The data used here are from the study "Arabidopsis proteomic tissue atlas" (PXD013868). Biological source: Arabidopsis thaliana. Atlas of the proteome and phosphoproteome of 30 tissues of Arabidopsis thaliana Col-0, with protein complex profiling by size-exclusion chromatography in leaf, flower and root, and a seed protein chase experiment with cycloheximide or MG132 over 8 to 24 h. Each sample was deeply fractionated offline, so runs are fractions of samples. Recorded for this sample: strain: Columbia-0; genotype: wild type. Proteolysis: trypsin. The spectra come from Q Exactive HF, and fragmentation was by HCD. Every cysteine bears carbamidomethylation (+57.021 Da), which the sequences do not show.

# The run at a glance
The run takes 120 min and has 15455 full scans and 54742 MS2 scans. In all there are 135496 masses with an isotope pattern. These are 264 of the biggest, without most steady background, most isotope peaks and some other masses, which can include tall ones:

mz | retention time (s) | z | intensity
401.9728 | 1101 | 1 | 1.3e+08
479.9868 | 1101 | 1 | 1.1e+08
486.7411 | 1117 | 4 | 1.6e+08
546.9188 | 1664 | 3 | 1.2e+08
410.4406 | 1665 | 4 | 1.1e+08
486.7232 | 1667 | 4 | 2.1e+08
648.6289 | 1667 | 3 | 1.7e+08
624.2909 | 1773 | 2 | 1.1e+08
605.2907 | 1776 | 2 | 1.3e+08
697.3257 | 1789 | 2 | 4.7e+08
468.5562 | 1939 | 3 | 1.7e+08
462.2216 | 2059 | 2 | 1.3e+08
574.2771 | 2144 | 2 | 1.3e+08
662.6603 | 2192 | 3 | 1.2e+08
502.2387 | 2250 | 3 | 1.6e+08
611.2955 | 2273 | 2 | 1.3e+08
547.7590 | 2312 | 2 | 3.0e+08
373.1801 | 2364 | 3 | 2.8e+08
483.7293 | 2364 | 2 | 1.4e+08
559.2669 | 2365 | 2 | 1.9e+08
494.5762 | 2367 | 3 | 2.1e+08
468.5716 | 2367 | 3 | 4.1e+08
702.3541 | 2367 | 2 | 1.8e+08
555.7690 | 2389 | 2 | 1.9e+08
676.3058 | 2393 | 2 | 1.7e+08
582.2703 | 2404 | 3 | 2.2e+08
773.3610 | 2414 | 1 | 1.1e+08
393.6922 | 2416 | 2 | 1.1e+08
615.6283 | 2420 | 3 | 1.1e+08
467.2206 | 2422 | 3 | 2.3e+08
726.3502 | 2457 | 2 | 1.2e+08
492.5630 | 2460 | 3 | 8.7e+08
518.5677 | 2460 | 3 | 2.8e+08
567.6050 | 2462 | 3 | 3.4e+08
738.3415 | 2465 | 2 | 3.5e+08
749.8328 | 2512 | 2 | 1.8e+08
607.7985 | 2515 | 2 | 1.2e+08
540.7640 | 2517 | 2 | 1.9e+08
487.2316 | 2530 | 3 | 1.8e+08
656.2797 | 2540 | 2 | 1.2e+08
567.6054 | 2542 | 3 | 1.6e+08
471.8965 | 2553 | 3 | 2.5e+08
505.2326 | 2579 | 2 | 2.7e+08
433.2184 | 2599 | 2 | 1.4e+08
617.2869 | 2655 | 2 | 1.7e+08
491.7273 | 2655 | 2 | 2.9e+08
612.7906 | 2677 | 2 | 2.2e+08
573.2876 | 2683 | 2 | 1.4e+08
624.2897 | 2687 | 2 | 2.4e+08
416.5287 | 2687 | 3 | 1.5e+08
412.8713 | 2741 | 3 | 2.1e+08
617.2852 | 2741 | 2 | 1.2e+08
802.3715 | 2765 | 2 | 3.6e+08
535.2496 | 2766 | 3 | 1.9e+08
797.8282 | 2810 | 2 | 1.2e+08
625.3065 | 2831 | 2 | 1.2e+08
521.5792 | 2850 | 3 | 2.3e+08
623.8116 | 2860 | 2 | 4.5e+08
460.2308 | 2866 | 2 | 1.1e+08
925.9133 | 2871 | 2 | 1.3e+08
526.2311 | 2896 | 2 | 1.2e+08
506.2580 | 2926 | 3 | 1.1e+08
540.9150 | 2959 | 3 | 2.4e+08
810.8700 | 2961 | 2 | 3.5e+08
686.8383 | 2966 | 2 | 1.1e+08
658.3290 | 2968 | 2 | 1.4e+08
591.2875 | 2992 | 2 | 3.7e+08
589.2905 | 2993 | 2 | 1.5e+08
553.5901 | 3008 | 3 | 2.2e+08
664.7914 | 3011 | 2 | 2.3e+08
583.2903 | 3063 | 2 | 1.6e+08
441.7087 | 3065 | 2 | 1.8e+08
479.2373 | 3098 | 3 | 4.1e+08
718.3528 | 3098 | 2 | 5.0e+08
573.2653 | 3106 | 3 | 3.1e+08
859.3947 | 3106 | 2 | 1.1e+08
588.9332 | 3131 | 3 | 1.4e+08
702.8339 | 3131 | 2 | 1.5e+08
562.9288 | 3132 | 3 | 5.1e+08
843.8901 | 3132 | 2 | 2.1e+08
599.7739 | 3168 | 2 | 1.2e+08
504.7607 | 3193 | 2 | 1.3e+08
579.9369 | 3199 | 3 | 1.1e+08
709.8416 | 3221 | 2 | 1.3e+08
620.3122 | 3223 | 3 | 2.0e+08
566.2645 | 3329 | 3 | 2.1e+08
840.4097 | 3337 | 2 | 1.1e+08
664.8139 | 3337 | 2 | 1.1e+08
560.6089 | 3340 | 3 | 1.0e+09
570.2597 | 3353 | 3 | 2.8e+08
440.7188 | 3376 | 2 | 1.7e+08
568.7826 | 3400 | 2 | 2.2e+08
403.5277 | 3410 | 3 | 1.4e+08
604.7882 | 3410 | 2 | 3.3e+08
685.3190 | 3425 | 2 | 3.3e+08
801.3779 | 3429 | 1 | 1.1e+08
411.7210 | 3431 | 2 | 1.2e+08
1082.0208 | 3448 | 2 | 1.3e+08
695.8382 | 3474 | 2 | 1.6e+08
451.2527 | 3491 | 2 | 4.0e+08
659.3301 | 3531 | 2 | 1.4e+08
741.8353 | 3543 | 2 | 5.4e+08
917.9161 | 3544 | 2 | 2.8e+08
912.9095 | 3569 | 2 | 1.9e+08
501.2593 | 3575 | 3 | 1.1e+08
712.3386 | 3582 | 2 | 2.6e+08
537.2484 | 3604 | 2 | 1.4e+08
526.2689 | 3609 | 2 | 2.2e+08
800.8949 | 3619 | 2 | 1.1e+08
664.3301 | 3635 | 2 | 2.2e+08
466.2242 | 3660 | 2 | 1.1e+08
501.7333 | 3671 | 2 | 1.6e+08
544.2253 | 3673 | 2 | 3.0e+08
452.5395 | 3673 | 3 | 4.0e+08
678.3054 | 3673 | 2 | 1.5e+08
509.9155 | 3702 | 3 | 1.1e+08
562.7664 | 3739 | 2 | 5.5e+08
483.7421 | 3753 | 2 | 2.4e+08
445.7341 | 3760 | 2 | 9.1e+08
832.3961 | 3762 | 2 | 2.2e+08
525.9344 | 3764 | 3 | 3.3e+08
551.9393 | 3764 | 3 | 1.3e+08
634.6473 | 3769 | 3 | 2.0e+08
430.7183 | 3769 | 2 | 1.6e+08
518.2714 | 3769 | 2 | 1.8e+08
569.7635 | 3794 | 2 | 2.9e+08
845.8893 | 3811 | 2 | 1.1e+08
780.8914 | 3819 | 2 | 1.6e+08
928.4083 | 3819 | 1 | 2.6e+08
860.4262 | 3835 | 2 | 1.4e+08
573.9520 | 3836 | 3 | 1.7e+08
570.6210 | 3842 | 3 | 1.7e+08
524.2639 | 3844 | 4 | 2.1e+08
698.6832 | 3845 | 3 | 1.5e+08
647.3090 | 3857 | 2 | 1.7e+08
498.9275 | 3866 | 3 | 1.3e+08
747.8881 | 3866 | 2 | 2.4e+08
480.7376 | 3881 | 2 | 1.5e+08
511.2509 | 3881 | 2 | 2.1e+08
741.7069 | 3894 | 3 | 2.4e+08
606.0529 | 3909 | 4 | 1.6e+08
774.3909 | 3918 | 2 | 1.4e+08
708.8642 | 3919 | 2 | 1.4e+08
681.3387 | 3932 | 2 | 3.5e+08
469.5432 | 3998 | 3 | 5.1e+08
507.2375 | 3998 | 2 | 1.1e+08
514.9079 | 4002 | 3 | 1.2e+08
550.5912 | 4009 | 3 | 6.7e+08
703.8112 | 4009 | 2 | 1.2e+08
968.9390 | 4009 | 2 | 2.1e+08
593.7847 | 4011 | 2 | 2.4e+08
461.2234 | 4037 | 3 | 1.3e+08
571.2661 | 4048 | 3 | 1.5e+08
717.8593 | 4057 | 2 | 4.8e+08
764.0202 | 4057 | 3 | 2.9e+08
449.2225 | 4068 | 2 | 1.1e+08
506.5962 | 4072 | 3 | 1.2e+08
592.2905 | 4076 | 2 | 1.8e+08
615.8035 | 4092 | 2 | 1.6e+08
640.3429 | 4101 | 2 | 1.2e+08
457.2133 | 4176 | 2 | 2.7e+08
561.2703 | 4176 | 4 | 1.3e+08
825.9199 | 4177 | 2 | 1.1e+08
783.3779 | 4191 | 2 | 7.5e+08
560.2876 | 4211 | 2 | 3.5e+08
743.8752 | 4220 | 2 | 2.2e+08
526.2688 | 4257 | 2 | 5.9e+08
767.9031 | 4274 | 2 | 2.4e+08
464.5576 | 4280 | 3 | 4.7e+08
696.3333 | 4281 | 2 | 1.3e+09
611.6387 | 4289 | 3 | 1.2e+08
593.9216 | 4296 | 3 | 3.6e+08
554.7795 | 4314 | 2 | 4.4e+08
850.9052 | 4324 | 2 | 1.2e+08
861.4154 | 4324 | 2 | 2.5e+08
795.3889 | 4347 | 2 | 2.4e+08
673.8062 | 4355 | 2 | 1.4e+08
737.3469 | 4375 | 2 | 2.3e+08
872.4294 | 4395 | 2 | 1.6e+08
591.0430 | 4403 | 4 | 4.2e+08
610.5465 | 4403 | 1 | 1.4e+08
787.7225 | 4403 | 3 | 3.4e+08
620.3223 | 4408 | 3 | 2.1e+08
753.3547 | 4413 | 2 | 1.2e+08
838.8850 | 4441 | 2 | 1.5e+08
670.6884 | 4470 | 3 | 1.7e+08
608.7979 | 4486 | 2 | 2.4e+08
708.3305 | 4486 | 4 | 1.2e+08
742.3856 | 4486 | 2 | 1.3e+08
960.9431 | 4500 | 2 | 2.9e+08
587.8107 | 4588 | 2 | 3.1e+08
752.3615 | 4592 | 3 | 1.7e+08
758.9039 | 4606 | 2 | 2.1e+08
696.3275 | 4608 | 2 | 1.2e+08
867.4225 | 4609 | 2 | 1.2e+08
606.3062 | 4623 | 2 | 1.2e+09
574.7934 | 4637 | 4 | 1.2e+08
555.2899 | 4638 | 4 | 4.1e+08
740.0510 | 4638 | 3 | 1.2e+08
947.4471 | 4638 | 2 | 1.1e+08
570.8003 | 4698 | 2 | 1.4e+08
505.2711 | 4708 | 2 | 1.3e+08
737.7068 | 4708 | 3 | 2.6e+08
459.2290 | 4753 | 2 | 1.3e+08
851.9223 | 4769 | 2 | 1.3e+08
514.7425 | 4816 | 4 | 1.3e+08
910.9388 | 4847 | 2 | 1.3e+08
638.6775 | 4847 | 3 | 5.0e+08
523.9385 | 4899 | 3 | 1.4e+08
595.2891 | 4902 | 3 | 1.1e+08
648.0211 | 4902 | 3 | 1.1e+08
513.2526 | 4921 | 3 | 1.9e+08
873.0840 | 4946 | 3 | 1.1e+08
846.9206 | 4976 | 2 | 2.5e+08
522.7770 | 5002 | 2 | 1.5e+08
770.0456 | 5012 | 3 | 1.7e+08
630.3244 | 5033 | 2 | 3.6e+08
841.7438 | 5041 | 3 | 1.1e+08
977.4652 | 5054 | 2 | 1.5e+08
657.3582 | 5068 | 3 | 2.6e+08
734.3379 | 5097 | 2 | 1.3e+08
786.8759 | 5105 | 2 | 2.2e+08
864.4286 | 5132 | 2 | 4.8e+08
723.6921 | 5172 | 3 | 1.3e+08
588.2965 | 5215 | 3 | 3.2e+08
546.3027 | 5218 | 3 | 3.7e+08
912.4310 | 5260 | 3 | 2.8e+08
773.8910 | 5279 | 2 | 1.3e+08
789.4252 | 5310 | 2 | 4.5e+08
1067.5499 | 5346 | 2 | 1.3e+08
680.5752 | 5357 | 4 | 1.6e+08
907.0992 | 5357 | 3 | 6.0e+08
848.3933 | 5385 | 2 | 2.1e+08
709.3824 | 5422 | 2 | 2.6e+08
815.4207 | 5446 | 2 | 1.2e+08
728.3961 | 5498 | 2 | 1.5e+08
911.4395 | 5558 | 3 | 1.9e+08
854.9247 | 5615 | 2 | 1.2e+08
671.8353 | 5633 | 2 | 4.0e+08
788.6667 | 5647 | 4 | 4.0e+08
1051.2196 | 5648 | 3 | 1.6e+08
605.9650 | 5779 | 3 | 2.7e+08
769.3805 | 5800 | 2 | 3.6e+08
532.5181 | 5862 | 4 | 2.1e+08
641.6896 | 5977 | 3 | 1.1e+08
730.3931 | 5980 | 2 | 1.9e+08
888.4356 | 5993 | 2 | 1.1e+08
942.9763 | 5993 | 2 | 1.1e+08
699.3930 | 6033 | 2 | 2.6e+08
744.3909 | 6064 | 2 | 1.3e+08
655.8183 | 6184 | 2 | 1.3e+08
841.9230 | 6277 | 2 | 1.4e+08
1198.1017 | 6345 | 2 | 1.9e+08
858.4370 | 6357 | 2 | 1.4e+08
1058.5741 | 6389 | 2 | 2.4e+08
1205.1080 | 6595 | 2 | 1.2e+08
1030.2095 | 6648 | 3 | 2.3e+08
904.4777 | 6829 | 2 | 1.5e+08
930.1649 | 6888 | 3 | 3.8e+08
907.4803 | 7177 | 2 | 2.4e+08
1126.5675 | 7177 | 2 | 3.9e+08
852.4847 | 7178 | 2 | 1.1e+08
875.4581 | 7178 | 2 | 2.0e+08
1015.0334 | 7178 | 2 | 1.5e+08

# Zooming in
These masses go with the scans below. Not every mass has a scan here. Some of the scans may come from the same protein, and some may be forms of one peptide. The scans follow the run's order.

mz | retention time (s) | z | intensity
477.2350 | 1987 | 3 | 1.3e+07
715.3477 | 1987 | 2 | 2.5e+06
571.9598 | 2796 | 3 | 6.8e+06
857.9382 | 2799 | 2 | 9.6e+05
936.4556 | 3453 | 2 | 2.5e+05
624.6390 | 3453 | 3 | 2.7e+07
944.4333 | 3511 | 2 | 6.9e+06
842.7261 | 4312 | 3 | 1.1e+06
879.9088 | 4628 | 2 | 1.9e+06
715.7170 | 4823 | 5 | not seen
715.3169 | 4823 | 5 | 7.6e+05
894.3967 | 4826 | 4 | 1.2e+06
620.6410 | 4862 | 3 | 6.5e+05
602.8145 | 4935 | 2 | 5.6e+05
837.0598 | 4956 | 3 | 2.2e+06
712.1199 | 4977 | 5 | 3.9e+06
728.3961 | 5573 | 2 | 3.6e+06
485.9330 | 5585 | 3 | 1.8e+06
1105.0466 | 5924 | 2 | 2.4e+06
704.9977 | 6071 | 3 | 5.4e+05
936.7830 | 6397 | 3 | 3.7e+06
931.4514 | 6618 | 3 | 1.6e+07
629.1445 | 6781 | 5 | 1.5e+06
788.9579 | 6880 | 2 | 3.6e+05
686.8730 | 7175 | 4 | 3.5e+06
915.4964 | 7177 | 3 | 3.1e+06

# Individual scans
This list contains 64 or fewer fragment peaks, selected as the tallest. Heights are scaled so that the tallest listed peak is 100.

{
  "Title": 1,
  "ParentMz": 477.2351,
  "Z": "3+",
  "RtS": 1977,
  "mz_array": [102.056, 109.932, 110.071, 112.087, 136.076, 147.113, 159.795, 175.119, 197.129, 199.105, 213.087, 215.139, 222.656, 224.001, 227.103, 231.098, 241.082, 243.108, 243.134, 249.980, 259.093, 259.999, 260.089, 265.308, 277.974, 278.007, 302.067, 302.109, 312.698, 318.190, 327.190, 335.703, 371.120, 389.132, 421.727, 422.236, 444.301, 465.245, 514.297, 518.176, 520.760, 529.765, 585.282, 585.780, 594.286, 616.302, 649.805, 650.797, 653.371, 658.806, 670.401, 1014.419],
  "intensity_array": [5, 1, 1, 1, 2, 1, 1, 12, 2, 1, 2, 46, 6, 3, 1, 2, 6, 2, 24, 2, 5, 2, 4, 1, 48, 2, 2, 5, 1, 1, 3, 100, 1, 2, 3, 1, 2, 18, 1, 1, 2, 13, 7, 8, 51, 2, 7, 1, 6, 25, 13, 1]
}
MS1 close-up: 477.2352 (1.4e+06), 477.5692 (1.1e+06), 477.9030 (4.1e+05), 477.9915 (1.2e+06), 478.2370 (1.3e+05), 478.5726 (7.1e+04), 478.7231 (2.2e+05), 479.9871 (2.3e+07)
Interpretation: LEEESGDPELRR [secure]
Interpreted peaks: immonium E at 102.056 | immonium R-NH3 at 112.087 | y1+ at 175.119 | int DP at 213.087 | a2+ at 215.139 | y3++ at 222.656 | int PE at 227.103 | int EE-CO at 231.098 | int EE-H2O at 241.082 | b2+ at 243.134 | int EE at 259.093 | int SGD at 260.089 | y5-NH3++ at 327.190 | y5++ at 335.703 | int ESGD at 389.132 | y7++ at 421.727 | y3+ at 444.301 | y8++ at 465.245 | y9-H2O++ at 520.760 | y9++ at 529.765 | y10-H2O++ at 585.282 | y10-NH3++ at 585.780 | y10++ at 594.286 | y11-H2O++ at 649.805 | y5-NH3+ at 653.371 | y11++ at 658.806 | y5+ at 670.401

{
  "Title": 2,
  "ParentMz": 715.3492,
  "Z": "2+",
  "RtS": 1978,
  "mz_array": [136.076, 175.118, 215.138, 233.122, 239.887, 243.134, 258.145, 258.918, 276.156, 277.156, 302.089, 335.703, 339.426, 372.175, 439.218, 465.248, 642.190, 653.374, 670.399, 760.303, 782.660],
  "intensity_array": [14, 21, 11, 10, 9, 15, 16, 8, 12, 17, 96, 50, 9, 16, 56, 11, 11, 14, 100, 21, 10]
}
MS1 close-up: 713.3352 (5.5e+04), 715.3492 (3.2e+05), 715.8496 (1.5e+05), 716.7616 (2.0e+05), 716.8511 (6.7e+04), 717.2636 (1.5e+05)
Same neutral mass as scan 1, at another charge and at about the same time. The peaks in common include scan 1's b2+, y1+, y5+ and y8++.
Interpretation: LEEESGDPELRR [probable]
Interpreted peaks: y1+ at 175.118 | a2+ at 215.138 | b2+ at 243.134 | b3+ at 372.175 | y8++ at 465.248 | y5-NH3+ at 653.374 | y5+ at 670.399 | b7+ at 760.303

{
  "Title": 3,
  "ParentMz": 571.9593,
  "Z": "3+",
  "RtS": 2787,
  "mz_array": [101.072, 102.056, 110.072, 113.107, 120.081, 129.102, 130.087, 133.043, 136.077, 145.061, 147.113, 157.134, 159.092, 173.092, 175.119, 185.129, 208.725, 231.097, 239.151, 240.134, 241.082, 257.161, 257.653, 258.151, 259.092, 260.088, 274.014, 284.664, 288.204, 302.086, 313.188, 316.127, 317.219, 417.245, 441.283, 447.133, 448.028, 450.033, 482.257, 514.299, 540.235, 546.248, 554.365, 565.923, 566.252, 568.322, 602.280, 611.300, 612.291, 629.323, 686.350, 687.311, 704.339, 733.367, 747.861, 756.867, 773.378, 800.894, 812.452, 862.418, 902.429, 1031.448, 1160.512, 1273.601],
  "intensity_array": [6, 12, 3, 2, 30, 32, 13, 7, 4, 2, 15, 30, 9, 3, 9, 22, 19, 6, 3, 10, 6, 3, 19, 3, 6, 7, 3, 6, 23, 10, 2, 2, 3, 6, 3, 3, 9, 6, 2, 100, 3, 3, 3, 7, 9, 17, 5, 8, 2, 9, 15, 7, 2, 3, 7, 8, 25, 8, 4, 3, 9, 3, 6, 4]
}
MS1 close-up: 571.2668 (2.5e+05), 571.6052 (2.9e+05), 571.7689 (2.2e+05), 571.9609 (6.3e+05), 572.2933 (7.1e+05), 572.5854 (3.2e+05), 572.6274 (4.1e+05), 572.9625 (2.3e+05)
Interpretation: LAQKLEEESGDPELR [secure]
Interpreted peaks: immonium Q at 101.072 | immonium E at 102.056 | int SG at 145.061 | a2+ at 157.134 | y1+ at 175.119 | b2+ at 185.129 | int EE-CO at 231.097 | int EE-H2O at 241.082 | int QK at 257.161 | y4++ at 257.653 | int EE at 259.092 | int SGD at 260.088 | y2+ at 288.204 | b3+ at 313.188 | y3+ at 417.245 | b4+ at 441.283 | y4+ at 514.299 | b5+ at 554.365 | y5-NH3+ at 612.291 | y5+ at 629.323 | y6+ at 686.350 | y13-NH3++ at 756.867 | y7+ at 773.378 | y14++ at 800.894 | b7+ at 812.452 | y8+ at 902.429 | y10+ at 1160.512 | y11+ at 1273.601

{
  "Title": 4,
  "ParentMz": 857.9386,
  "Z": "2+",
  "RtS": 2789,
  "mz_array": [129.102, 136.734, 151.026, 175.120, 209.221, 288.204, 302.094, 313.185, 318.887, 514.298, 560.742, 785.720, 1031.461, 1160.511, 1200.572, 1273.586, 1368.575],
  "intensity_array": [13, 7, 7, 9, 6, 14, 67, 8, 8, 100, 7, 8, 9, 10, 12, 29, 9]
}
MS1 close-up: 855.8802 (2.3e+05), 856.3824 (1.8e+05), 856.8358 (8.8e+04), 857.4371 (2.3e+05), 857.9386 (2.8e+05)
Interpretation: LAQKLEEESGDPELR selected as M+1 [secure]
Interpreted peaks: y1+ at 175.120 | y2+ at 288.204 | b3+ at 313.185 | y4+ at 514.298 | y9+ at 1031.461 | y10+ at 1160.511 | b11+ at 1200.572 | y11+ at 1273.586

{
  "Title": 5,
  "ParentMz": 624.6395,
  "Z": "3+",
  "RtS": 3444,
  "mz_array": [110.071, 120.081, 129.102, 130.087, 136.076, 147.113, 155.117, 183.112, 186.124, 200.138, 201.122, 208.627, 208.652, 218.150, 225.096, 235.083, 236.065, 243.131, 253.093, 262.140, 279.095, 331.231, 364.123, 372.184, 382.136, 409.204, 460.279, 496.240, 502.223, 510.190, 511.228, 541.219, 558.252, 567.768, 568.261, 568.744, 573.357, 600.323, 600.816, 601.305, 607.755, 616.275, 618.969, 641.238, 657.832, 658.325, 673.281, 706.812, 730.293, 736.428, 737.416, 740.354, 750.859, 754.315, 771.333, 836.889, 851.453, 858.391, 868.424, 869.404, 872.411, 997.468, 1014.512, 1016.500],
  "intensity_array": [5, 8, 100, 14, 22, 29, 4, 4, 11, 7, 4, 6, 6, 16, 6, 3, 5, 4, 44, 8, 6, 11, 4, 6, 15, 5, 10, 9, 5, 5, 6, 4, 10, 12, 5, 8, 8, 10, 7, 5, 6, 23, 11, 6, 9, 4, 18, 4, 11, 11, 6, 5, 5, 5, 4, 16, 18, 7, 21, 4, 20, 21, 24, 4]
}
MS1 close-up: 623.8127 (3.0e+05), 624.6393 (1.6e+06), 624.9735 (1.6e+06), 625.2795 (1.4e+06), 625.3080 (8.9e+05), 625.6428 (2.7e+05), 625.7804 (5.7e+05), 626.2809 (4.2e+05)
Interpretation: KAGDADDGKYDYIELAK [secure]
Interpreted peaks: b3-H2O++ at 120.081 | y1-H2O+ at 129.102 | y1-NH3+ at 130.087 | immonium Y at 136.076 | y1+ at 147.113 | b2-NH3+ at 183.112 | int GK at 186.124 | b2+ at 200.138 | y2-NH3+ at 201.122 | y2+ at 218.150 | int IE at 243.131 | int YD at 279.095 | y3+ at 331.231 | b4+ at 372.184 | y4+ at 460.279 | b10-H2O++ at 502.223 | b10++ at 511.228 | b6-NH3+ at 541.219 | b6+ at 558.252 | b11++ at 568.744 | y5+ at 573.357 | y10++ at 600.323 | parent-NH3+++ at 618.969 | y11++ at 657.832 | b7+ at 673.281 | b13++ at 706.812 | b8+ at 730.293 | y6+ at 736.428 | y13++ at 750.859 | b14++ at 771.333 | y15++ at 836.889 | y7+ at 851.453 | b9+ at 858.391 | y16++ at 872.411 | y8+ at 1014.512

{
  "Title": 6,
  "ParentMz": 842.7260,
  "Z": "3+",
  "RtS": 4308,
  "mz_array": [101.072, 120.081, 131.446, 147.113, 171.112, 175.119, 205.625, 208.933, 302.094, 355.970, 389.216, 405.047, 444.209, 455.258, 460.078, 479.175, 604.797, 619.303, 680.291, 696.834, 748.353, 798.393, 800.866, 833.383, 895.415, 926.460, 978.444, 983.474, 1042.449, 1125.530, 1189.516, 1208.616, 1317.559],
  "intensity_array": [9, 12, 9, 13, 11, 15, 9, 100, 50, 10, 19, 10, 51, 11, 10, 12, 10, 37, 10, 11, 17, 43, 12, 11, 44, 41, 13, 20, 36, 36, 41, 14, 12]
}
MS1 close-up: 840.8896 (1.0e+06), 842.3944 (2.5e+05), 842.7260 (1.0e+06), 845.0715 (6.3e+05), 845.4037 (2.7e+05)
Interpretation: KEADPSGIQGPQQFM(+15.99)FETEVDR selected as M+1 [secure]
Interpreted peaks: immonium F at 120.081 | int GI at 171.112 | y1+ at 175.119 | y3+ at 389.216 | b4+ at 444.209 | b12++ at 604.797 | y5+ at 619.303 | y6+ at 748.353 | b8+ at 798.393 | y7+ at 895.415 | b9+ at 926.460 | y8-CH4SO+ at 978.444 | b10+ at 983.474 | y8+ at 1042.449 | y9+ at 1189.516 | y10+ at 1317.559

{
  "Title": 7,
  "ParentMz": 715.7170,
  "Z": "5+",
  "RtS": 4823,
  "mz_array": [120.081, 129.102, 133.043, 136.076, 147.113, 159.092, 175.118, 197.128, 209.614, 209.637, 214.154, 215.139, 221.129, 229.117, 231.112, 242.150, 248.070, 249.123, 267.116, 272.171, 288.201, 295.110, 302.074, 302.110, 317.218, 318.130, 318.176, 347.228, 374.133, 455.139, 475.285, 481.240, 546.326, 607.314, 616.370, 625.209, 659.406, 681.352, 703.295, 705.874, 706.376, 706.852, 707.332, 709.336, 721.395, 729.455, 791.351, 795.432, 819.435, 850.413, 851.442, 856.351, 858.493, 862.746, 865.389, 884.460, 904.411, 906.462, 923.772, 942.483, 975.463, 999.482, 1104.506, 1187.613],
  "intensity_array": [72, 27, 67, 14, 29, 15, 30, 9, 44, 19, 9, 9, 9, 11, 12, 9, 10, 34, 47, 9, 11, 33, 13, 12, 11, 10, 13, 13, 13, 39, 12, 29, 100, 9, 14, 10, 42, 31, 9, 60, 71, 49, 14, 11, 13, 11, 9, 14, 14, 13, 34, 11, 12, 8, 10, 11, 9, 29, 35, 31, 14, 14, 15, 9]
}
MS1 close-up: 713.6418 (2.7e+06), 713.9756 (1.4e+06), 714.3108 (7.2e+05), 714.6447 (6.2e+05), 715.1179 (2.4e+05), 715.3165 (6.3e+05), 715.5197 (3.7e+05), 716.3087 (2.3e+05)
Interpretation: M(+15.99)FCSTCPSEEEDKQESHFHIAVSCIAQSLK selected as M+3 [favoured]; else M(+15.99)FCSTCPSEEEDKQ(+0.98)ESHFHIAVSCIAQSLK selected as M+2 [outside chance]
Deamidation and a 13C precursor both add about 1 Da.
Interpreted peaks for the first candidate: immonium F at 120.081 | y1-H2O+ at 129.102 | immonium C(cam) at 133.043 | y1+ at 147.113 | b2-CH4SO+ at 231.112 | a2+ at 267.116 | b2+ at 295.110 | y3+ at 347.228 | b3+ at 455.139 | y4+ at 475.285 | y5+ at 546.326 | b5-H2O+ at 625.209 | y6+ at 659.406 | y7+ at 819.435 | b21+++ at 856.351 | y8+ at 906.462 | y24+++ at 923.772

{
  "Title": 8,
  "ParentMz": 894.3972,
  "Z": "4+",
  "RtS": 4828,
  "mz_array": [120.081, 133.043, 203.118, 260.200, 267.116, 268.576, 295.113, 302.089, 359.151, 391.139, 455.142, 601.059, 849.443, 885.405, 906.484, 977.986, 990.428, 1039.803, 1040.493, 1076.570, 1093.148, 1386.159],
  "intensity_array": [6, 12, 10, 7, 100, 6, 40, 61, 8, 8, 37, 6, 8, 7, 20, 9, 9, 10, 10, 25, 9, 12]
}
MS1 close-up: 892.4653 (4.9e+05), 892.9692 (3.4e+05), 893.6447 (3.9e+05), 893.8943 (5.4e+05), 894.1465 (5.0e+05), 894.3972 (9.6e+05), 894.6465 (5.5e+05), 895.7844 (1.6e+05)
Interpretation: M(+15.99)FCSTCPSEEEDKQESHFHIAVSCIAQSLK selected as M+3 [uncertain]
Interpreted peaks: immonium F at 120.081 | immonium C(cam) at 133.043 | y2+ at 260.200 | a2+ at 267.116 | b2+ at 295.113 | b3+ at 455.142 | y15++ at 849.443 | y8+ at 906.484 | y17++ at 977.986 | y27+++ at 1039.803 | y10+ at 1076.570 | y28+++ at 1093.148

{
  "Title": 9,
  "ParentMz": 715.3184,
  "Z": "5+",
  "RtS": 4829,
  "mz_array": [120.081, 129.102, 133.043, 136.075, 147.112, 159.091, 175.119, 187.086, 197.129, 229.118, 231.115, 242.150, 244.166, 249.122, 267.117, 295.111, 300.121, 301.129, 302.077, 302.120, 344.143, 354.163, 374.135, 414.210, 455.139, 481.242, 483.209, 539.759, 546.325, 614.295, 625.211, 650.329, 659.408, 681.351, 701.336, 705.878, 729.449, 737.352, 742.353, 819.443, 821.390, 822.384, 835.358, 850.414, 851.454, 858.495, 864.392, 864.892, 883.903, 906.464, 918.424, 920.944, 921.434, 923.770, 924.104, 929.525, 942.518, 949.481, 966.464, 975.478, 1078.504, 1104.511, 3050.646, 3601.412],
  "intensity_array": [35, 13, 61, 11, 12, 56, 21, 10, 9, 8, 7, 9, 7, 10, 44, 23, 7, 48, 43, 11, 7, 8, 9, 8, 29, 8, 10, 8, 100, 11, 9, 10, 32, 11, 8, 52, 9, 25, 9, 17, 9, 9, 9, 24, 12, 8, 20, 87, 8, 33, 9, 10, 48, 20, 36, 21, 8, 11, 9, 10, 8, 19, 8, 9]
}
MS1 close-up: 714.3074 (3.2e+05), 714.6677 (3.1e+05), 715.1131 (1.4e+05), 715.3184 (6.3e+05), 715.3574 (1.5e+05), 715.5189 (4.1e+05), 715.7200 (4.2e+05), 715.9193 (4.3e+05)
Interpretation: M(+15.99)FCSTCPSEEEDKQESHFHIAVSCIAQSLK selected as M+1 [probable]
Interpreted peaks: immonium F at 120.081 | y1-H2O+ at 129.102 | immonium C(cam) at 133.043 | y1+ at 147.112 | a2+ at 267.117 | b2+ at 295.111 | b3+ at 455.139 | y5+ at 546.325 | b5-H2O+ at 625.211 | y6+ at 659.408 | y7+ at 819.443 | y8+ at 906.464 | y24+++ at 923.770 | y24+++ isotope at 924.104

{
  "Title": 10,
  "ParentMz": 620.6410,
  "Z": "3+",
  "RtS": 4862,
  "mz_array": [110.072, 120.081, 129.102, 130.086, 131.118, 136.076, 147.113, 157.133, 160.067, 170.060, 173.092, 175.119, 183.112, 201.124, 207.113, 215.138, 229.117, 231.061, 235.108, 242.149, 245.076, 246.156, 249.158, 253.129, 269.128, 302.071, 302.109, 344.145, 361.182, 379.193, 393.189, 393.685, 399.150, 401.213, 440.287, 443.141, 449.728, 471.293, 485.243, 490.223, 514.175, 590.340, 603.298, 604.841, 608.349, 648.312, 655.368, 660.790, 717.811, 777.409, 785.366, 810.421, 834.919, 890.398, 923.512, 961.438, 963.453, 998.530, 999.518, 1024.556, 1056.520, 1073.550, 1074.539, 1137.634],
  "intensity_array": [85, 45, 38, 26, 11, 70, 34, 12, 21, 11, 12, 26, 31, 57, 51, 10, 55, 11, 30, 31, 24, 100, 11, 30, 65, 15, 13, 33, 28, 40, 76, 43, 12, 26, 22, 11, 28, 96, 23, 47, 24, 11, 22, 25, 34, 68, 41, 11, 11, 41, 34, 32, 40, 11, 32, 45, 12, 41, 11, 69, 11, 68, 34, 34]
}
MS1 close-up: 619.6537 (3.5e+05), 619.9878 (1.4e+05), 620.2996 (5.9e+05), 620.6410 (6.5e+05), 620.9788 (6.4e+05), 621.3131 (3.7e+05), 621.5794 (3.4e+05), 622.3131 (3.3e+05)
Interpretation: RETFNHLASWLEEAR selected as M+1 [probable]
Interpreted peaks: immonium H at 110.072 | immonium F at 120.081 | y1+ at 175.119 | y2+ at 246.156 | b2-NH3+ at 269.128 | b6++ at 393.189 | y6-NH3++ at 393.685 | b7++ at 449.728 | b8++ at 485.243 | b5+ at 648.312 | b6+ at 785.366 | b9+ at 1056.520 | y9+ at 1074.539

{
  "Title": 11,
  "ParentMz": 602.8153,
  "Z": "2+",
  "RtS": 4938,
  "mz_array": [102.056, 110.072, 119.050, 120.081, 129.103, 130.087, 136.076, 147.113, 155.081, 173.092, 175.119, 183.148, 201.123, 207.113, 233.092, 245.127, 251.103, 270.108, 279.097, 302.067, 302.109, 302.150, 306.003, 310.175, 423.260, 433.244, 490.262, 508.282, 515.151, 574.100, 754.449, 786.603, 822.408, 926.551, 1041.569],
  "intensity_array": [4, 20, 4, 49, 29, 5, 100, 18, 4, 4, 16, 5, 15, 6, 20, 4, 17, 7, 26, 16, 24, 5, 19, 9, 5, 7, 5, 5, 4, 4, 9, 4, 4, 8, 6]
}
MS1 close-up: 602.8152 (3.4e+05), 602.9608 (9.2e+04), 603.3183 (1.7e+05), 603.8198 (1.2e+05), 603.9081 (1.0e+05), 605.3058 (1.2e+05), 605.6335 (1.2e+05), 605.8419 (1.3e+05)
Interpretation: YDATFIAIYK [secure]
Interpreted peaks: immonium F at 120.081 | y1-H2O+ at 129.103 | y1-NH3+ at 130.087 | immonium Y at 136.076 | y1+ at 147.113 | int AT-H2O at 155.081 | int AT at 173.092 | a2+ at 251.103 | b2+ at 279.097 | y2+ at 310.175 | y3+ at 423.260 | int ATFI at 433.244 | y6+ at 754.449 | y8+ at 926.551 | y9+ at 1041.569

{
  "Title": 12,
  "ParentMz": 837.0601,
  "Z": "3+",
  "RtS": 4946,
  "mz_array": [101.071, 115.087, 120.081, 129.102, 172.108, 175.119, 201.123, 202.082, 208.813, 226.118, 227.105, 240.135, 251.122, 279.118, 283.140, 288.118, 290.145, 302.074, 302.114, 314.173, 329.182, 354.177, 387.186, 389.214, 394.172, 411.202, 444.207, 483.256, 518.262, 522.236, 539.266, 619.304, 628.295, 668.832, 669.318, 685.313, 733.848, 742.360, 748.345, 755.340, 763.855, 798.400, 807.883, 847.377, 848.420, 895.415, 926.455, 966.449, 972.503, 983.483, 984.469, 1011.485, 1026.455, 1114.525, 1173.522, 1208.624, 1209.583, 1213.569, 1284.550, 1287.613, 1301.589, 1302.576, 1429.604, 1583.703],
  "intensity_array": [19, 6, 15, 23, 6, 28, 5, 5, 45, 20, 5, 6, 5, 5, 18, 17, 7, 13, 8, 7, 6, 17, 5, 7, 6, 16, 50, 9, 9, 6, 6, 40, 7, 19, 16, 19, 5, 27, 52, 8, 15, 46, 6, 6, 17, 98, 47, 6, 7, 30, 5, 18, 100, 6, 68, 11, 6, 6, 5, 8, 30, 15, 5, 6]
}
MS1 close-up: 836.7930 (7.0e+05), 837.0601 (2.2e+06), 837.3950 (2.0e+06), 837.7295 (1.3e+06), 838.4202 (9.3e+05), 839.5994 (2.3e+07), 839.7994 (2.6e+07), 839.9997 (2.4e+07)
Interpretation: KEADPSGIQGPQQFMFETEVDR [secure]
Interpreted peaks: immonium Q at 101.071 | immonium F at 120.081 | y1+ at 175.119 | int PQ at 226.118 | b2-H2O+ at 240.135 | y4-NH3++ at 251.122 | int FM at 279.118 | int QGP at 283.140 | y2+ at 290.145 | b3+ at 329.182 | int PQQ at 354.177 | y3+ at 389.214 | int QGPQ at 411.202 | b4+ at 444.207 | int PSGIQ at 483.256 | y4+ at 518.262 | y5+ at 619.304 | b6+ at 628.295 | b13++ at 668.832 | b7+ at 685.313 | b14-NH3++ at 733.848 | b14++ at 742.360 | y6+ at 748.345 | y12-NH3++ at 755.340 | y12++ at 763.855 | b8+ at 798.400 | b15++ at 807.883 | y14-H2O++ at 847.377 | y7+ at 895.415 | b9+ at 926.455 | b10-NH3+ at 966.449 | b10+ at 983.483 | y8+ at 1026.455 | y9+ at 1173.522 | y10-NH3+ at 1284.550 | y10+ at 1301.589 | y13+ at 1583.703

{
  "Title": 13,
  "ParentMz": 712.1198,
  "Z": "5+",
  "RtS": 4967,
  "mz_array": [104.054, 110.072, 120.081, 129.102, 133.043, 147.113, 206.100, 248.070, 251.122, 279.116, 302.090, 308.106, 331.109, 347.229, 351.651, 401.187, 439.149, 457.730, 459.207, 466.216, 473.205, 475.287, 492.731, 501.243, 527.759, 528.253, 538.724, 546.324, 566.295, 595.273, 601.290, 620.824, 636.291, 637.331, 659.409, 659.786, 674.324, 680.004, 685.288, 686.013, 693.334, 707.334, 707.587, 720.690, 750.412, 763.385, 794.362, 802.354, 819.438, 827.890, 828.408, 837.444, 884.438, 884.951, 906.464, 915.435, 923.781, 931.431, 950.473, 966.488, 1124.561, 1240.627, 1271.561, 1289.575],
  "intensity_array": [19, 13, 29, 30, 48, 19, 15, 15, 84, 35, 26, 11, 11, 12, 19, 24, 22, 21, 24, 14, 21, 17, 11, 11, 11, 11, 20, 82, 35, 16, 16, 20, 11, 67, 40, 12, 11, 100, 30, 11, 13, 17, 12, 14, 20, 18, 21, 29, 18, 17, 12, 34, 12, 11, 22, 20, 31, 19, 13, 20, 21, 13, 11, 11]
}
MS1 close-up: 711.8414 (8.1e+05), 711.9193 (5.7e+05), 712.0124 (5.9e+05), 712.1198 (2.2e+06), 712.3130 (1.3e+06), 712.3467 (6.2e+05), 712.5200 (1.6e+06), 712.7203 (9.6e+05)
Interpretation: MFCSTCPSEEEDKQESHFHIAVSCIAQSLK selected as M+1 [probable]
Interpreted peaks: immonium M at 104.054 | immonium H at 110.072 | immonium F at 120.081 | y1-H2O+ at 129.102 | immonium C(cam) at 133.043 | y1+ at 147.113 | a2+ at 251.122 | b2+ at 279.116 | y3+ at 347.229 | b3+ at 439.149 | y4+ at 475.287 | y5+ at 546.324 | y6+ at 659.409 | y7+ at 819.438 | y8+ at 906.464 | y24+++ at 923.781

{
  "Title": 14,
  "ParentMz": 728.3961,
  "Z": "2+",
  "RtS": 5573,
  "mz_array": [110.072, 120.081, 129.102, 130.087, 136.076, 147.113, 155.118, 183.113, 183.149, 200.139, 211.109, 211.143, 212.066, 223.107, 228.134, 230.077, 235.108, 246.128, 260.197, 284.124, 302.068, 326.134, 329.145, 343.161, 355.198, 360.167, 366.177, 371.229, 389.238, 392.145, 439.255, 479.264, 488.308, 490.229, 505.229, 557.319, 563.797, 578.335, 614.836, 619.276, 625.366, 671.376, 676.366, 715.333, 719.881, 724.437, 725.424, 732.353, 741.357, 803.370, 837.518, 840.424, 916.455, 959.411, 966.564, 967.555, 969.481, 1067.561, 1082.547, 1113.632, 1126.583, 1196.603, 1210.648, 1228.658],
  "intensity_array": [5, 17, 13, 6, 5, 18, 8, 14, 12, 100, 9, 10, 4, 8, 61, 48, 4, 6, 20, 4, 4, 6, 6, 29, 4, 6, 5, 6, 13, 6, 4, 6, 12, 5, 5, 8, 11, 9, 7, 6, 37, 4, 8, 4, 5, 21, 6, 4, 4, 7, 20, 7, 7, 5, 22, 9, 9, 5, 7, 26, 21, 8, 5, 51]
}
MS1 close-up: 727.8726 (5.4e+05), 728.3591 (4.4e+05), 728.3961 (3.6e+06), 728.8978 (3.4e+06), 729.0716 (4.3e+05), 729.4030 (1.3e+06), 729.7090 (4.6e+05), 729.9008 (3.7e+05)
Interpretation: NLDFELVHVELK [secure]
Interpreted peaks: immonium H at 110.072 | immonium F at 120.081 | y1-H2O+ at 129.102 | y1-NH3+ at 130.087 | y1+ at 147.113 | a2+ at 200.139 | b2-NH3+ at 211.109 | b2+ at 228.134 | y2+ at 260.197 | b3-NH3+ at 326.134 | b3+ at 343.161 | int HVE at 366.177 | y3-H2O+ at 371.229 | y3+ at 389.238 | int DFE at 392.145 | int ELVH at 479.264 | y4+ at 488.308 | b4+ at 490.229 | int LDFE at 505.229 | y9++ at 557.319 | y10++ at 614.836 | b5+ at 619.276 | y5+ at 625.366 | y11++ at 671.376 | b6-NH3+ at 715.333 | parent-NH3++ at 719.881 | y6+ at 724.437 | b6+ at 732.353 | y7+ at 837.518 | y8+ at 966.564 | b9+ at 1067.561 | y9+ at 1113.632 | b10+ at 1196.603 | y10-H2O+ at 1210.648 | y10+ at 1228.658

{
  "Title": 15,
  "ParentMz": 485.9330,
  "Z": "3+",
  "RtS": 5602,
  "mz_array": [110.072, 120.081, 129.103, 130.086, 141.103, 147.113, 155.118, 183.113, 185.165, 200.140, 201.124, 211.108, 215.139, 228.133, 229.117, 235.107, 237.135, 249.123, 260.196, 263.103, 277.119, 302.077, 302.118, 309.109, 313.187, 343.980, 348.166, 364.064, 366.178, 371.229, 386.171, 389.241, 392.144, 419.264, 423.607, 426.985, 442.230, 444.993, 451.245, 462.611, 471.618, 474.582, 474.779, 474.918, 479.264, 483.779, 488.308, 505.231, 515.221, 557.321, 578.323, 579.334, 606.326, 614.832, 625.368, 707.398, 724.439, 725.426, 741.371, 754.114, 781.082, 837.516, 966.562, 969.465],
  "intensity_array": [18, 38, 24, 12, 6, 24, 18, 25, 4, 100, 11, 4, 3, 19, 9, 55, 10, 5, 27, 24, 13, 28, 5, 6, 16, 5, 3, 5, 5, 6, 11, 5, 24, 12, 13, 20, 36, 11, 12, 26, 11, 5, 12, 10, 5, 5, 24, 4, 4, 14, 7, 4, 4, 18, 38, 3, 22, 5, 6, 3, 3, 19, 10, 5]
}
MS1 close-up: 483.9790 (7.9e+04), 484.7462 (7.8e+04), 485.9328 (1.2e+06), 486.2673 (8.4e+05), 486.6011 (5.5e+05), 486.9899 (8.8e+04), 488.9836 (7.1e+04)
Same neutral mass as scan 14, at another charge and at about the same time. Shared peaks include that scan's y3+, y4+, y5+, y6+, y7+, y8+, y9++ and y10++.
Interpretation: NLDFELVHVELK [secure]
Interpreted peaks: immonium H at 110.072 | immonium F at 120.081 | y1-H2O+ at 129.103 | y1-NH3+ at 130.086 | y1+ at 147.113 | a2+ at 200.140 | int LD-CO at 201.124 | b2-NH3+ at 211.108 | b2+ at 228.133 | int LD at 229.117 | int DF-CO at 235.107 | int VH at 237.135 | int FE-CO at 249.123 | y2+ at 260.196 | int DF at 263.103 | int FE at 277.119 | y5++ at 313.187 | int HVE-H2O at 348.166 | int HVE at 366.178 | y3-H2O+ at 371.229 | y3+ at 389.241 | int DFE at 392.144 | y7++ at 419.264 | y8-H2O++ at 474.779 | int ELVH at 479.264 | y8++ at 483.779 | y4+ at 488.308 | int LDFE at 505.231 | y9++ at 557.321 | y10-NH3++ at 606.326 | y10++ at 614.832 | y5+ at 625.368 | y6-NH3+ at 707.398 | y6+ at 724.439 | y7+ at 837.516 | y8+ at 966.562

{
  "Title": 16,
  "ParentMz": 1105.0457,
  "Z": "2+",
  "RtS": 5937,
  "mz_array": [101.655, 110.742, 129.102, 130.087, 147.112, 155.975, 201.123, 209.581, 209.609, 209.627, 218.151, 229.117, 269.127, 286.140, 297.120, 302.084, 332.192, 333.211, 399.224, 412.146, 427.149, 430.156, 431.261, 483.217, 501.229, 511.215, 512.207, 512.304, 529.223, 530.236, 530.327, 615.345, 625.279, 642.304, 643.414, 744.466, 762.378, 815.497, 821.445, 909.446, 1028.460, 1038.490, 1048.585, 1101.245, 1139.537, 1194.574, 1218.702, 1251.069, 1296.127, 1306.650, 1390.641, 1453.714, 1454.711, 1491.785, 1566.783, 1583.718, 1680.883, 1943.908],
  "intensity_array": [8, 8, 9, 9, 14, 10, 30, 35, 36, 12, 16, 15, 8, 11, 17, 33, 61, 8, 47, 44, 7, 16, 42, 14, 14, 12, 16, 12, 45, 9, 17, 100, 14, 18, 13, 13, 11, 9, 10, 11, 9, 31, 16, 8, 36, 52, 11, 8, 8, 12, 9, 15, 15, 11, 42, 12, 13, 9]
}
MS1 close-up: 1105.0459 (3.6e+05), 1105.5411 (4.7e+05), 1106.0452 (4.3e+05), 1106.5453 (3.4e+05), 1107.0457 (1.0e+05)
Interpretation: DLIGLNSDELTEFM(+15.99)PSVGQK [probable]
Interpreted peaks: y1-H2O+ at 129.102 | y1-NH3+ at 130.087 | y1+ at 147.112 | a2+ at 201.123 | b2+ at 229.117 | y3+ at 332.192 | b4+ at 399.224 | y4+ at 431.261 | b5+ at 512.304 | y6+ at 615.345 | y7+ at 762.378 | y8+ at 909.446 | y9+ at 1038.490 | y10+ at 1139.537 | y14+ at 1583.718
Looks chimeric with: ENADVIIM(+15.99)DDNFATIVNVAK/2 at m/z 1104.55, with y2+ at 218.151 | b4+ at 430.156 | b5+ at 529.223 | y5+ at 530.327 | b6+ at 642.304 | y6+ at 643.414 | y8+ at 815.497 | y14+ at 1566.783

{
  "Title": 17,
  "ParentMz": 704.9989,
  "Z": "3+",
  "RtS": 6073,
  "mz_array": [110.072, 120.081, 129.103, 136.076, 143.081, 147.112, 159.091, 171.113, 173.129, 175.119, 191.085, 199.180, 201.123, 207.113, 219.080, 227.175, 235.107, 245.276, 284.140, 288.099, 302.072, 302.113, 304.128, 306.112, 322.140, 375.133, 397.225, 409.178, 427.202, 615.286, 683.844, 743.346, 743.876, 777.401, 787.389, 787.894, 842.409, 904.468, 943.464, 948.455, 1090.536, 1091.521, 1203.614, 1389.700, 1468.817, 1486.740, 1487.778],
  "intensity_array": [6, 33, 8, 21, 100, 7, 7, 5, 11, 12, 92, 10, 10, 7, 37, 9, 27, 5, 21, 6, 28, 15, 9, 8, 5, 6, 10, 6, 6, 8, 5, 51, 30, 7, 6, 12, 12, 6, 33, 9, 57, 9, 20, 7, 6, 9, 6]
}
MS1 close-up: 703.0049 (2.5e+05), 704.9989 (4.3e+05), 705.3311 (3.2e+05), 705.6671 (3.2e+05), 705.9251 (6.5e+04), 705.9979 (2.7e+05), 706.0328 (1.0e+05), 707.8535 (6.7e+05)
Interpretation: SMSSFSPWIFTVGATSHDR [secure]
Interpreted peaks: immonium H at 110.072 | immonium F at 120.081 | immonium W at 159.091 | int TV-CO at 173.129 | y1+ at 175.119 | a2+ at 191.085 | int TV at 201.123 | int SF-CO at 207.113 | b2+ at 219.080 | int SF at 235.107 | int PW at 284.140 | b3-H2O+ at 288.099 | int SSF-H2O at 304.128 | b3+ at 306.112 | int SSF at 322.140 | b4-H2O+ at 375.133 | int PWI at 397.225 | y3+ at 427.202 | y5+ at 615.286 | y7+ at 743.346 | y13++ at 743.876 | y14++ at 787.389 | y14++ isotope at 787.894 | y8+ at 842.409 | y9+ at 943.464 | y10+ at 1090.536 | y11+ at 1203.614 | y12+ at 1389.700 | y13+ at 1486.740

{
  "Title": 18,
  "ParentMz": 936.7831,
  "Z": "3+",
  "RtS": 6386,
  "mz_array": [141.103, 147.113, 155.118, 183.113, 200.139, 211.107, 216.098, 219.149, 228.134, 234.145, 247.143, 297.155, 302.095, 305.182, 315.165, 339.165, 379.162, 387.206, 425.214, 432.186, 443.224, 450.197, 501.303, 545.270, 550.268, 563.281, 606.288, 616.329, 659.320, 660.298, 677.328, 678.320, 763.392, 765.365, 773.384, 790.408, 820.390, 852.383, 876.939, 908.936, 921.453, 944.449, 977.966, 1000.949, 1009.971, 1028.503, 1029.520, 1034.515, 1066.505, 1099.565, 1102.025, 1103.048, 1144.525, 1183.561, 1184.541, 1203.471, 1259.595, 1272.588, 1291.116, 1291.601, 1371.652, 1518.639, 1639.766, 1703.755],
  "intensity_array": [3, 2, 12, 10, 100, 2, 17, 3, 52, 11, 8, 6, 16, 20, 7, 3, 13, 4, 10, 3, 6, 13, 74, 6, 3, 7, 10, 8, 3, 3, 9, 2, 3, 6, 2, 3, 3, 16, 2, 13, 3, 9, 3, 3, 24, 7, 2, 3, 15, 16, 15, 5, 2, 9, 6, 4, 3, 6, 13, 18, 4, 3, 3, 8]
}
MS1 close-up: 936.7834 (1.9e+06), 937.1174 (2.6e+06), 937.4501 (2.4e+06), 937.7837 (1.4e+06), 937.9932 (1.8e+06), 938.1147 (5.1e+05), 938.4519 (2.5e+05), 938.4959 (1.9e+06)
Interpretation: NISQYAIMAIGM(+15.99)QVEDHQFDPVASK [secure]
Interpreted peaks: y1+ at 147.113 | a2+ at 200.139 | b2-NH3+ at 211.107 | int SQ at 216.098 | b2+ at 228.134 | y2+ at 234.145 | b3-H2O+ at 297.155 | y3+ at 305.182 | b3+ at 315.165 | int SQY at 379.162 | int AIMA at 387.206 | b4-H2O+ at 425.214 | b4+ at 443.224 | int SQYA at 450.197 | y5+ at 501.303 | b5+ at 606.288 | y6+ at 616.329 | b6-H2O+ at 659.320 | b6-NH3+ at 660.298 | b6+ at 677.328 | y7+ at 763.392 | b7-NH3+ at 773.384 | b7+ at 790.408 | y15-CH4SO++ at 820.390 | y15++ at 852.383 | y16++ at 908.936 | b8+ at 921.453 | y17++ at 944.449 | y18-CH4SO++ at 977.966 | y18-H2O++ at 1000.949 | y18++ at 1009.971 | y9+ at 1028.503 | y19-CH4SO++ at 1034.515 | y19++ at 1066.505 | y20++ at 1102.025 | y21++ at 1183.561 | y11+ at 1272.588 | y23++ at 1291.116 | b12-H2O+ at 1291.601 | y12+ at 1371.652 | y15-CH4SO+ at 1639.766 | y15+ at 1703.755

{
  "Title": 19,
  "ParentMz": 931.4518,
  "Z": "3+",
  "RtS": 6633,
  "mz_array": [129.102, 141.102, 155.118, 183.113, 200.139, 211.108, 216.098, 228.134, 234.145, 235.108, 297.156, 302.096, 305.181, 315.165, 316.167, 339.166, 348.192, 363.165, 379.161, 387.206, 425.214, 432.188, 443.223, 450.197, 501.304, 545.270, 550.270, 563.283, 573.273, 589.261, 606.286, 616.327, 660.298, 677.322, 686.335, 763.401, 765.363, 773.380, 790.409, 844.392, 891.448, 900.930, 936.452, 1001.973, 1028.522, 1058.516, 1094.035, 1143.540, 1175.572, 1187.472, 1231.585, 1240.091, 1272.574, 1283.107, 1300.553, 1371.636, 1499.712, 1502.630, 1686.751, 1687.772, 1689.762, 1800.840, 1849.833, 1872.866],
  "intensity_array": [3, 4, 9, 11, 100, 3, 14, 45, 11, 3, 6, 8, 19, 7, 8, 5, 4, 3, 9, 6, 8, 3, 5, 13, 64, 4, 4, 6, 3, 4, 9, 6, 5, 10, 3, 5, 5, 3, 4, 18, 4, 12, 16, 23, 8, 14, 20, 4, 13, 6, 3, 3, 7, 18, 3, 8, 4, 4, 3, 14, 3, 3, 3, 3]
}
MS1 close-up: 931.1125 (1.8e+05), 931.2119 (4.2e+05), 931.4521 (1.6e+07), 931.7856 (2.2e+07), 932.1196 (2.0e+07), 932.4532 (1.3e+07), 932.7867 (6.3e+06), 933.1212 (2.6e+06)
Compared with scan 18, the neutral mass is about 15.99 Da lighter. Recurring here: that scan's y2+, y3+, y5+, y6+, y7+, y9+, y11+ and y12+. Moved by the same mass, divided by the ion's charge: that scan's y15+ to 1687.772, y15++ to 844.392, y16++ to 900.930, y17++ to 936.452, y18++ to 1001.973.
Interpretation: NISQYAIMAIGMQVEDHQFDPVASK [secure]
Interpreted peaks: y1-H2O+ at 129.102 | a2+ at 200.139 | b2-NH3+ at 211.108 | int SQ at 216.098 | b2+ at 228.134 | y2+ at 234.145 | int YA at 235.108 | b3-H2O+ at 297.156 | y3+ at 305.181 | b3+ at 315.165 | int AIM at 316.167 | int YAI at 348.192 | int QYA at 363.165 | int SQY at 379.161 | int AIMA at 387.206 | b4-H2O+ at 425.214 | b4+ at 443.223 | int SQYA at 450.197 | y5+ at 501.304 | b5-NH3+ at 589.261 | b5+ at 606.286 | y6+ at 616.327 | b6-NH3+ at 660.298 | b6+ at 677.322 | y12++ at 686.335 | y7+ at 763.401 | b7-NH3+ at 773.380 | b7+ at 790.409 | y15++ at 844.392 | y8+ at 891.448 | y16++ at 900.930 | y17++ at 936.452 | y18++ at 1001.973 | y9+ at 1028.522 | y19++ at 1058.516 | y20++ at 1094.035 | y10+ at 1143.540 | y21++ at 1175.572 | y11+ at 1272.574 | y23++ at 1283.107 | y12+ at 1371.636 | y13+ at 1499.712 | y15+ at 1687.772 | y16+ at 1800.840

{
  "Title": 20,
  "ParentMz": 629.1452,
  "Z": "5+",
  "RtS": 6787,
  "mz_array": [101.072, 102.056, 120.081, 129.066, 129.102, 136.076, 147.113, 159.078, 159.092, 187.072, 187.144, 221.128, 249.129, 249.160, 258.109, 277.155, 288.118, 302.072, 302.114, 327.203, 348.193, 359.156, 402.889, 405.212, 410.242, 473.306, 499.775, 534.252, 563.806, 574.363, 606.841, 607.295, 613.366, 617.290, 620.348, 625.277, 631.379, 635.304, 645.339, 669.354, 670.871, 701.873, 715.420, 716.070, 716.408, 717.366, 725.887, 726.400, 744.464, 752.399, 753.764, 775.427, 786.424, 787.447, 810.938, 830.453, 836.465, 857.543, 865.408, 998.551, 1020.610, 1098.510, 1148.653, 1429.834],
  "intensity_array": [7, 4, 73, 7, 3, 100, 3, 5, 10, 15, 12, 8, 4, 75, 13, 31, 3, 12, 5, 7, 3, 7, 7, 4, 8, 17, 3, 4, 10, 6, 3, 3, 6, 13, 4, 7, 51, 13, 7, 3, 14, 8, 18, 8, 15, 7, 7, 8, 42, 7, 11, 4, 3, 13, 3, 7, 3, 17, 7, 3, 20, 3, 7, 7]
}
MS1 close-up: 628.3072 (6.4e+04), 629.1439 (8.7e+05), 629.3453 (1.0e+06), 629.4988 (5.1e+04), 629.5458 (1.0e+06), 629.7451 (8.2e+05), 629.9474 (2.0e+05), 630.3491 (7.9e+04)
Interpretation: YLAGETFTLTDLHHIPAIQYLLGTPTKK [secure]
Interpreted peaks: immonium Q at 101.072 | immonium E at 102.056 | immonium F at 120.081 | int AG at 129.066 | y1-H2O+ at 129.102 | immonium Y at 136.076 | y1+ at 147.113 | int GT at 159.078 | int GE at 187.072 | a2+ at 249.160 | int AGE at 258.109 | b2+ at 277.155 | int GET at 288.118 | int PTK at 327.203 | b3+ at 348.193 | int AGET at 359.156 | b4+ at 405.212 | int PAIQ at 410.242 | y4+ at 473.306 | b5+ at 534.252 | y5+ at 574.363 | y6-H2O+ at 613.366 | b6-H2O+ at 617.290 | y6+ at 631.379 | b6+ at 635.304 | y13++ at 715.420 | y19+++ at 716.070 | y19+++ isotope at 716.408 | y7+ at 744.464 | y20+++ at 753.764 | y21+++ at 787.447 | y22+++ at 836.465 | y8+ at 857.543 | b8-H2O+ at 865.408 | y9+ at 1020.610 | y10+ at 1148.653 | y13+ at 1429.834

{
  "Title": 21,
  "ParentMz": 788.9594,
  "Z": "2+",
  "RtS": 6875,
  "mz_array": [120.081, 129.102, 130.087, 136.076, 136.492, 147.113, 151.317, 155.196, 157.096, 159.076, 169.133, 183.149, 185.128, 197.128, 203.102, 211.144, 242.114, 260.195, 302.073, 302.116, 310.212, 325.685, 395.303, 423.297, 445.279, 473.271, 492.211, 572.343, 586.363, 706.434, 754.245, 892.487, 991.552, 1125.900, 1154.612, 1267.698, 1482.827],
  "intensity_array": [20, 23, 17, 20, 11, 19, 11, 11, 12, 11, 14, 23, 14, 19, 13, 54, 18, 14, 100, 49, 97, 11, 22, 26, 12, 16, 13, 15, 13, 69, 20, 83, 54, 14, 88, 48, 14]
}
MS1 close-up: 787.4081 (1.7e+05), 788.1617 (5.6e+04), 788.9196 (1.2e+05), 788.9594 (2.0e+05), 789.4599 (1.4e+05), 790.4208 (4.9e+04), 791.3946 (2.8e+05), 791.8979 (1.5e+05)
Interpretation: LPVLYVAYAEGLIR [probable]
Interpreted peaks: immonium Y at 136.076 | int PV-CO at 169.133 | a2+ at 183.149 | int PV at 197.128 | b2+ at 211.144 | b3+ at 310.212 | a4+ at 395.303 | b4+ at 423.297 | int PVLY at 473.271 | int PVLYV at 572.343 | b5+ at 586.363 | y8+ at 892.487 | y9+ at 991.552 | y10+ at 1154.612 | y11+ at 1267.698

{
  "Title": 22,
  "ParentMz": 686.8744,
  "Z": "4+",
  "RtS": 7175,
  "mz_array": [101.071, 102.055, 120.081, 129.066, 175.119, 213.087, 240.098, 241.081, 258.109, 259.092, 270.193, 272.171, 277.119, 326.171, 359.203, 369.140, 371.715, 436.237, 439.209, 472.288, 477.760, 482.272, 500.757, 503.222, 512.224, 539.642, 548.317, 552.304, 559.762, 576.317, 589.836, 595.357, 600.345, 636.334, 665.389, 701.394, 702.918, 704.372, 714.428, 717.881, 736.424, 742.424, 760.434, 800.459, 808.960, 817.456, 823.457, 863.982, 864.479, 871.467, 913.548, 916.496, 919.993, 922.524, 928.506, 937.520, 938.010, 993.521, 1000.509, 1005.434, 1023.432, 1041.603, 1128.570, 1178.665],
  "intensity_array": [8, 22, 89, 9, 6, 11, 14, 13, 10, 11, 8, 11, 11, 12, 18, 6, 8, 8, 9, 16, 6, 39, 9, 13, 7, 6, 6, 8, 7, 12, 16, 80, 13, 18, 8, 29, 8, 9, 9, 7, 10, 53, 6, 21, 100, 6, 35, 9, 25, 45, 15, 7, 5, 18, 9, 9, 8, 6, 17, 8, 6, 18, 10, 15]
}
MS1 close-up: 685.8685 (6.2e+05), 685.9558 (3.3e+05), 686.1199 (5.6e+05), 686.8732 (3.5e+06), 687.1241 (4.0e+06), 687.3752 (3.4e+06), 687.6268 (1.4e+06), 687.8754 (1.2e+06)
Interpretation: RLPDLFEEQPDLLHQLVTQLSPR [secure]
Interpreted peaks: immonium Q at 101.071 | immonium E at 102.055 | immonium F at 120.081 | y1+ at 175.119 | int PD at 213.087 | int EQ-H2O at 240.098 | int EE-H2O at 241.081 | int EQ at 258.109 | int EE at 259.092 | b2+ at 270.193 | y2+ at 272.171 | int FE at 277.119 | int LPD at 326.171 | y3+ at 359.203 | b6++ at 371.715 | b7++ at 436.237 | y4+ at 472.288 | b4+ at 482.272 | b8++ at 500.757 | y14+++ at 539.642 | int PDLLH at 576.317 | y10++ at 589.836 | b5+ at 595.357 | y5+ at 600.345 | y6+ at 701.394 | y12++ at 702.918 | int PDLLHQ at 704.372 | a6+ at 714.428 | b6+ at 742.424 | y13++ at 760.434 | y7+ at 800.459 | y14++ at 808.960 | y15-H2O++ at 863.982 | y15-NH3++ at 864.479 | b7+ at 871.467 | y8+ at 913.548 | y16-H2O++ at 928.506 | y17-NH3++ at 993.521 | b8+ at 1000.509 | y9+ at 1041.603 | b9+ at 1128.570 | y10+ at 1178.665
Looks chimeric with: DM(+15.99)KPETFASLVSAILYEK/3 at m/z 686.69, with y4+ at 552.304 | y5+ at 665.389 | y6+ at 736.424 | y7+ at 823.457 | y8+ at 922.524

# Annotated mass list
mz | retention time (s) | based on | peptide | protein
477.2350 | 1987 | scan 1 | LEEESGDPELRR | TWD40-1
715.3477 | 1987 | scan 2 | LEEESGDPELRR | TWD40-1
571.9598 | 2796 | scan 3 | LAQKLEEESGDPELR | TWD40-1
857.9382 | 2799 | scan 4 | LAQKLEEESGDPELR selected as M+1 | TWD40-1
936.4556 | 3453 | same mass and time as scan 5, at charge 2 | KAGDADDGKYDYIELAK | KU70
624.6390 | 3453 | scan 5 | KAGDADDGKYDYIELAK | KU70
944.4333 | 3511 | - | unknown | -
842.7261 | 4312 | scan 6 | KEADPSGIQGPQQFM(+15.99)FETEVDR selected as M+1 | TWD40-1
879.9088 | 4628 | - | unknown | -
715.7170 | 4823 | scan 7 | M(+15.99)FCSTCPSEEEDKQESHFHIAVSCIAQSLK selected as M+3 (uncertain) | KU70
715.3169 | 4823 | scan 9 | M(+15.99)FCSTCPSEEEDKQESHFHIAVSCIAQSLK selected as M+1 | KU70
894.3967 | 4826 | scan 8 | M(+15.99)FCSTCPSEEEDKQESHFHIAVSCIAQSLK selected as M+3 (uncertain) | KU70, if the peptide is right
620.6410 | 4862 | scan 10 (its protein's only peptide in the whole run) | RETFNHLASWLEEAR selected as M+1 | Uncharacterized protein (A0A5S9XTH3) (rests on one peptide)
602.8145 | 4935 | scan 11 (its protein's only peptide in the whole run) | YDATFIAIYK | URT1 (rests on one peptide)
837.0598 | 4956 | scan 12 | KEADPSGIQGPQQFMFETEVDR | TWD40-1
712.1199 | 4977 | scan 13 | MFCSTCPSEEEDKQESHFHIAVSCIAQSLK selected as M+1 | KU70
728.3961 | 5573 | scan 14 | NLDFELVHVELK | GSTF2 (or a close relative)
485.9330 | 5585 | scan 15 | NLDFELVHVELK | GSTF2 (or a close relative)
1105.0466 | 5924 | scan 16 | DLIGLNSDELTEFM(+15.99)PSVGQK | KU70
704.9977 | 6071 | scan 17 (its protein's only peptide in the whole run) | SMSSFSPWIFTVGATSHDR | SBT2.1 (rests on one peptide)
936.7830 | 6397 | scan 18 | NISQYAIMAIGM(+15.99)QVEDHQFDPVASK | GSTF2
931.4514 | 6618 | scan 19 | NISQYAIMAIGMQVEDHQFDPVASK | GSTF2
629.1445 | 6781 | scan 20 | YLAGETFTLTDLHHIPAIQYLLGTPTKK | GSTF2
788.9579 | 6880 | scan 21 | LPVLYVAYAEGLIR | TWD40-1
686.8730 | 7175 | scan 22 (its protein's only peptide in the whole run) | RLPDLFEEQPDLLHQLVTQLSPR | JMJ14 (rests on one peptide)
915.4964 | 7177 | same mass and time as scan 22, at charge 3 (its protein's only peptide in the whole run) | RLPDLFEEQPDLLHQLVTQLSPR | JMJ14 (rests on one peptide)

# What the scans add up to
- Scans 1, 2, 3, 4, 6, 12 and 21: 4 peptides of Transducin/WD40 repeat-like superfamily protein (TWD40-1, F4J0P2). These scans cover residues 168-181, 604-625 and 964-979 of its 1614 residues.
- Scans 5, 7, 9, 13 and 16: 3 peptides of ATP-dependent DNA helicase 2 subunit KU70 (KU70, Q9FQ08). These scans cover residues 41-70, 230-249 and 565-581 of its 621 residues. Scan 8 may belong here too.
- Scans 14, 15, 18, 19 and 20: 3 peptides of Glutathione S-transferase F2 (GSTF2, P46422). These scans cover residues 26-37, 93-117 and 160-187 of its 212 residues. 1 of the peptides could also come from a close relative.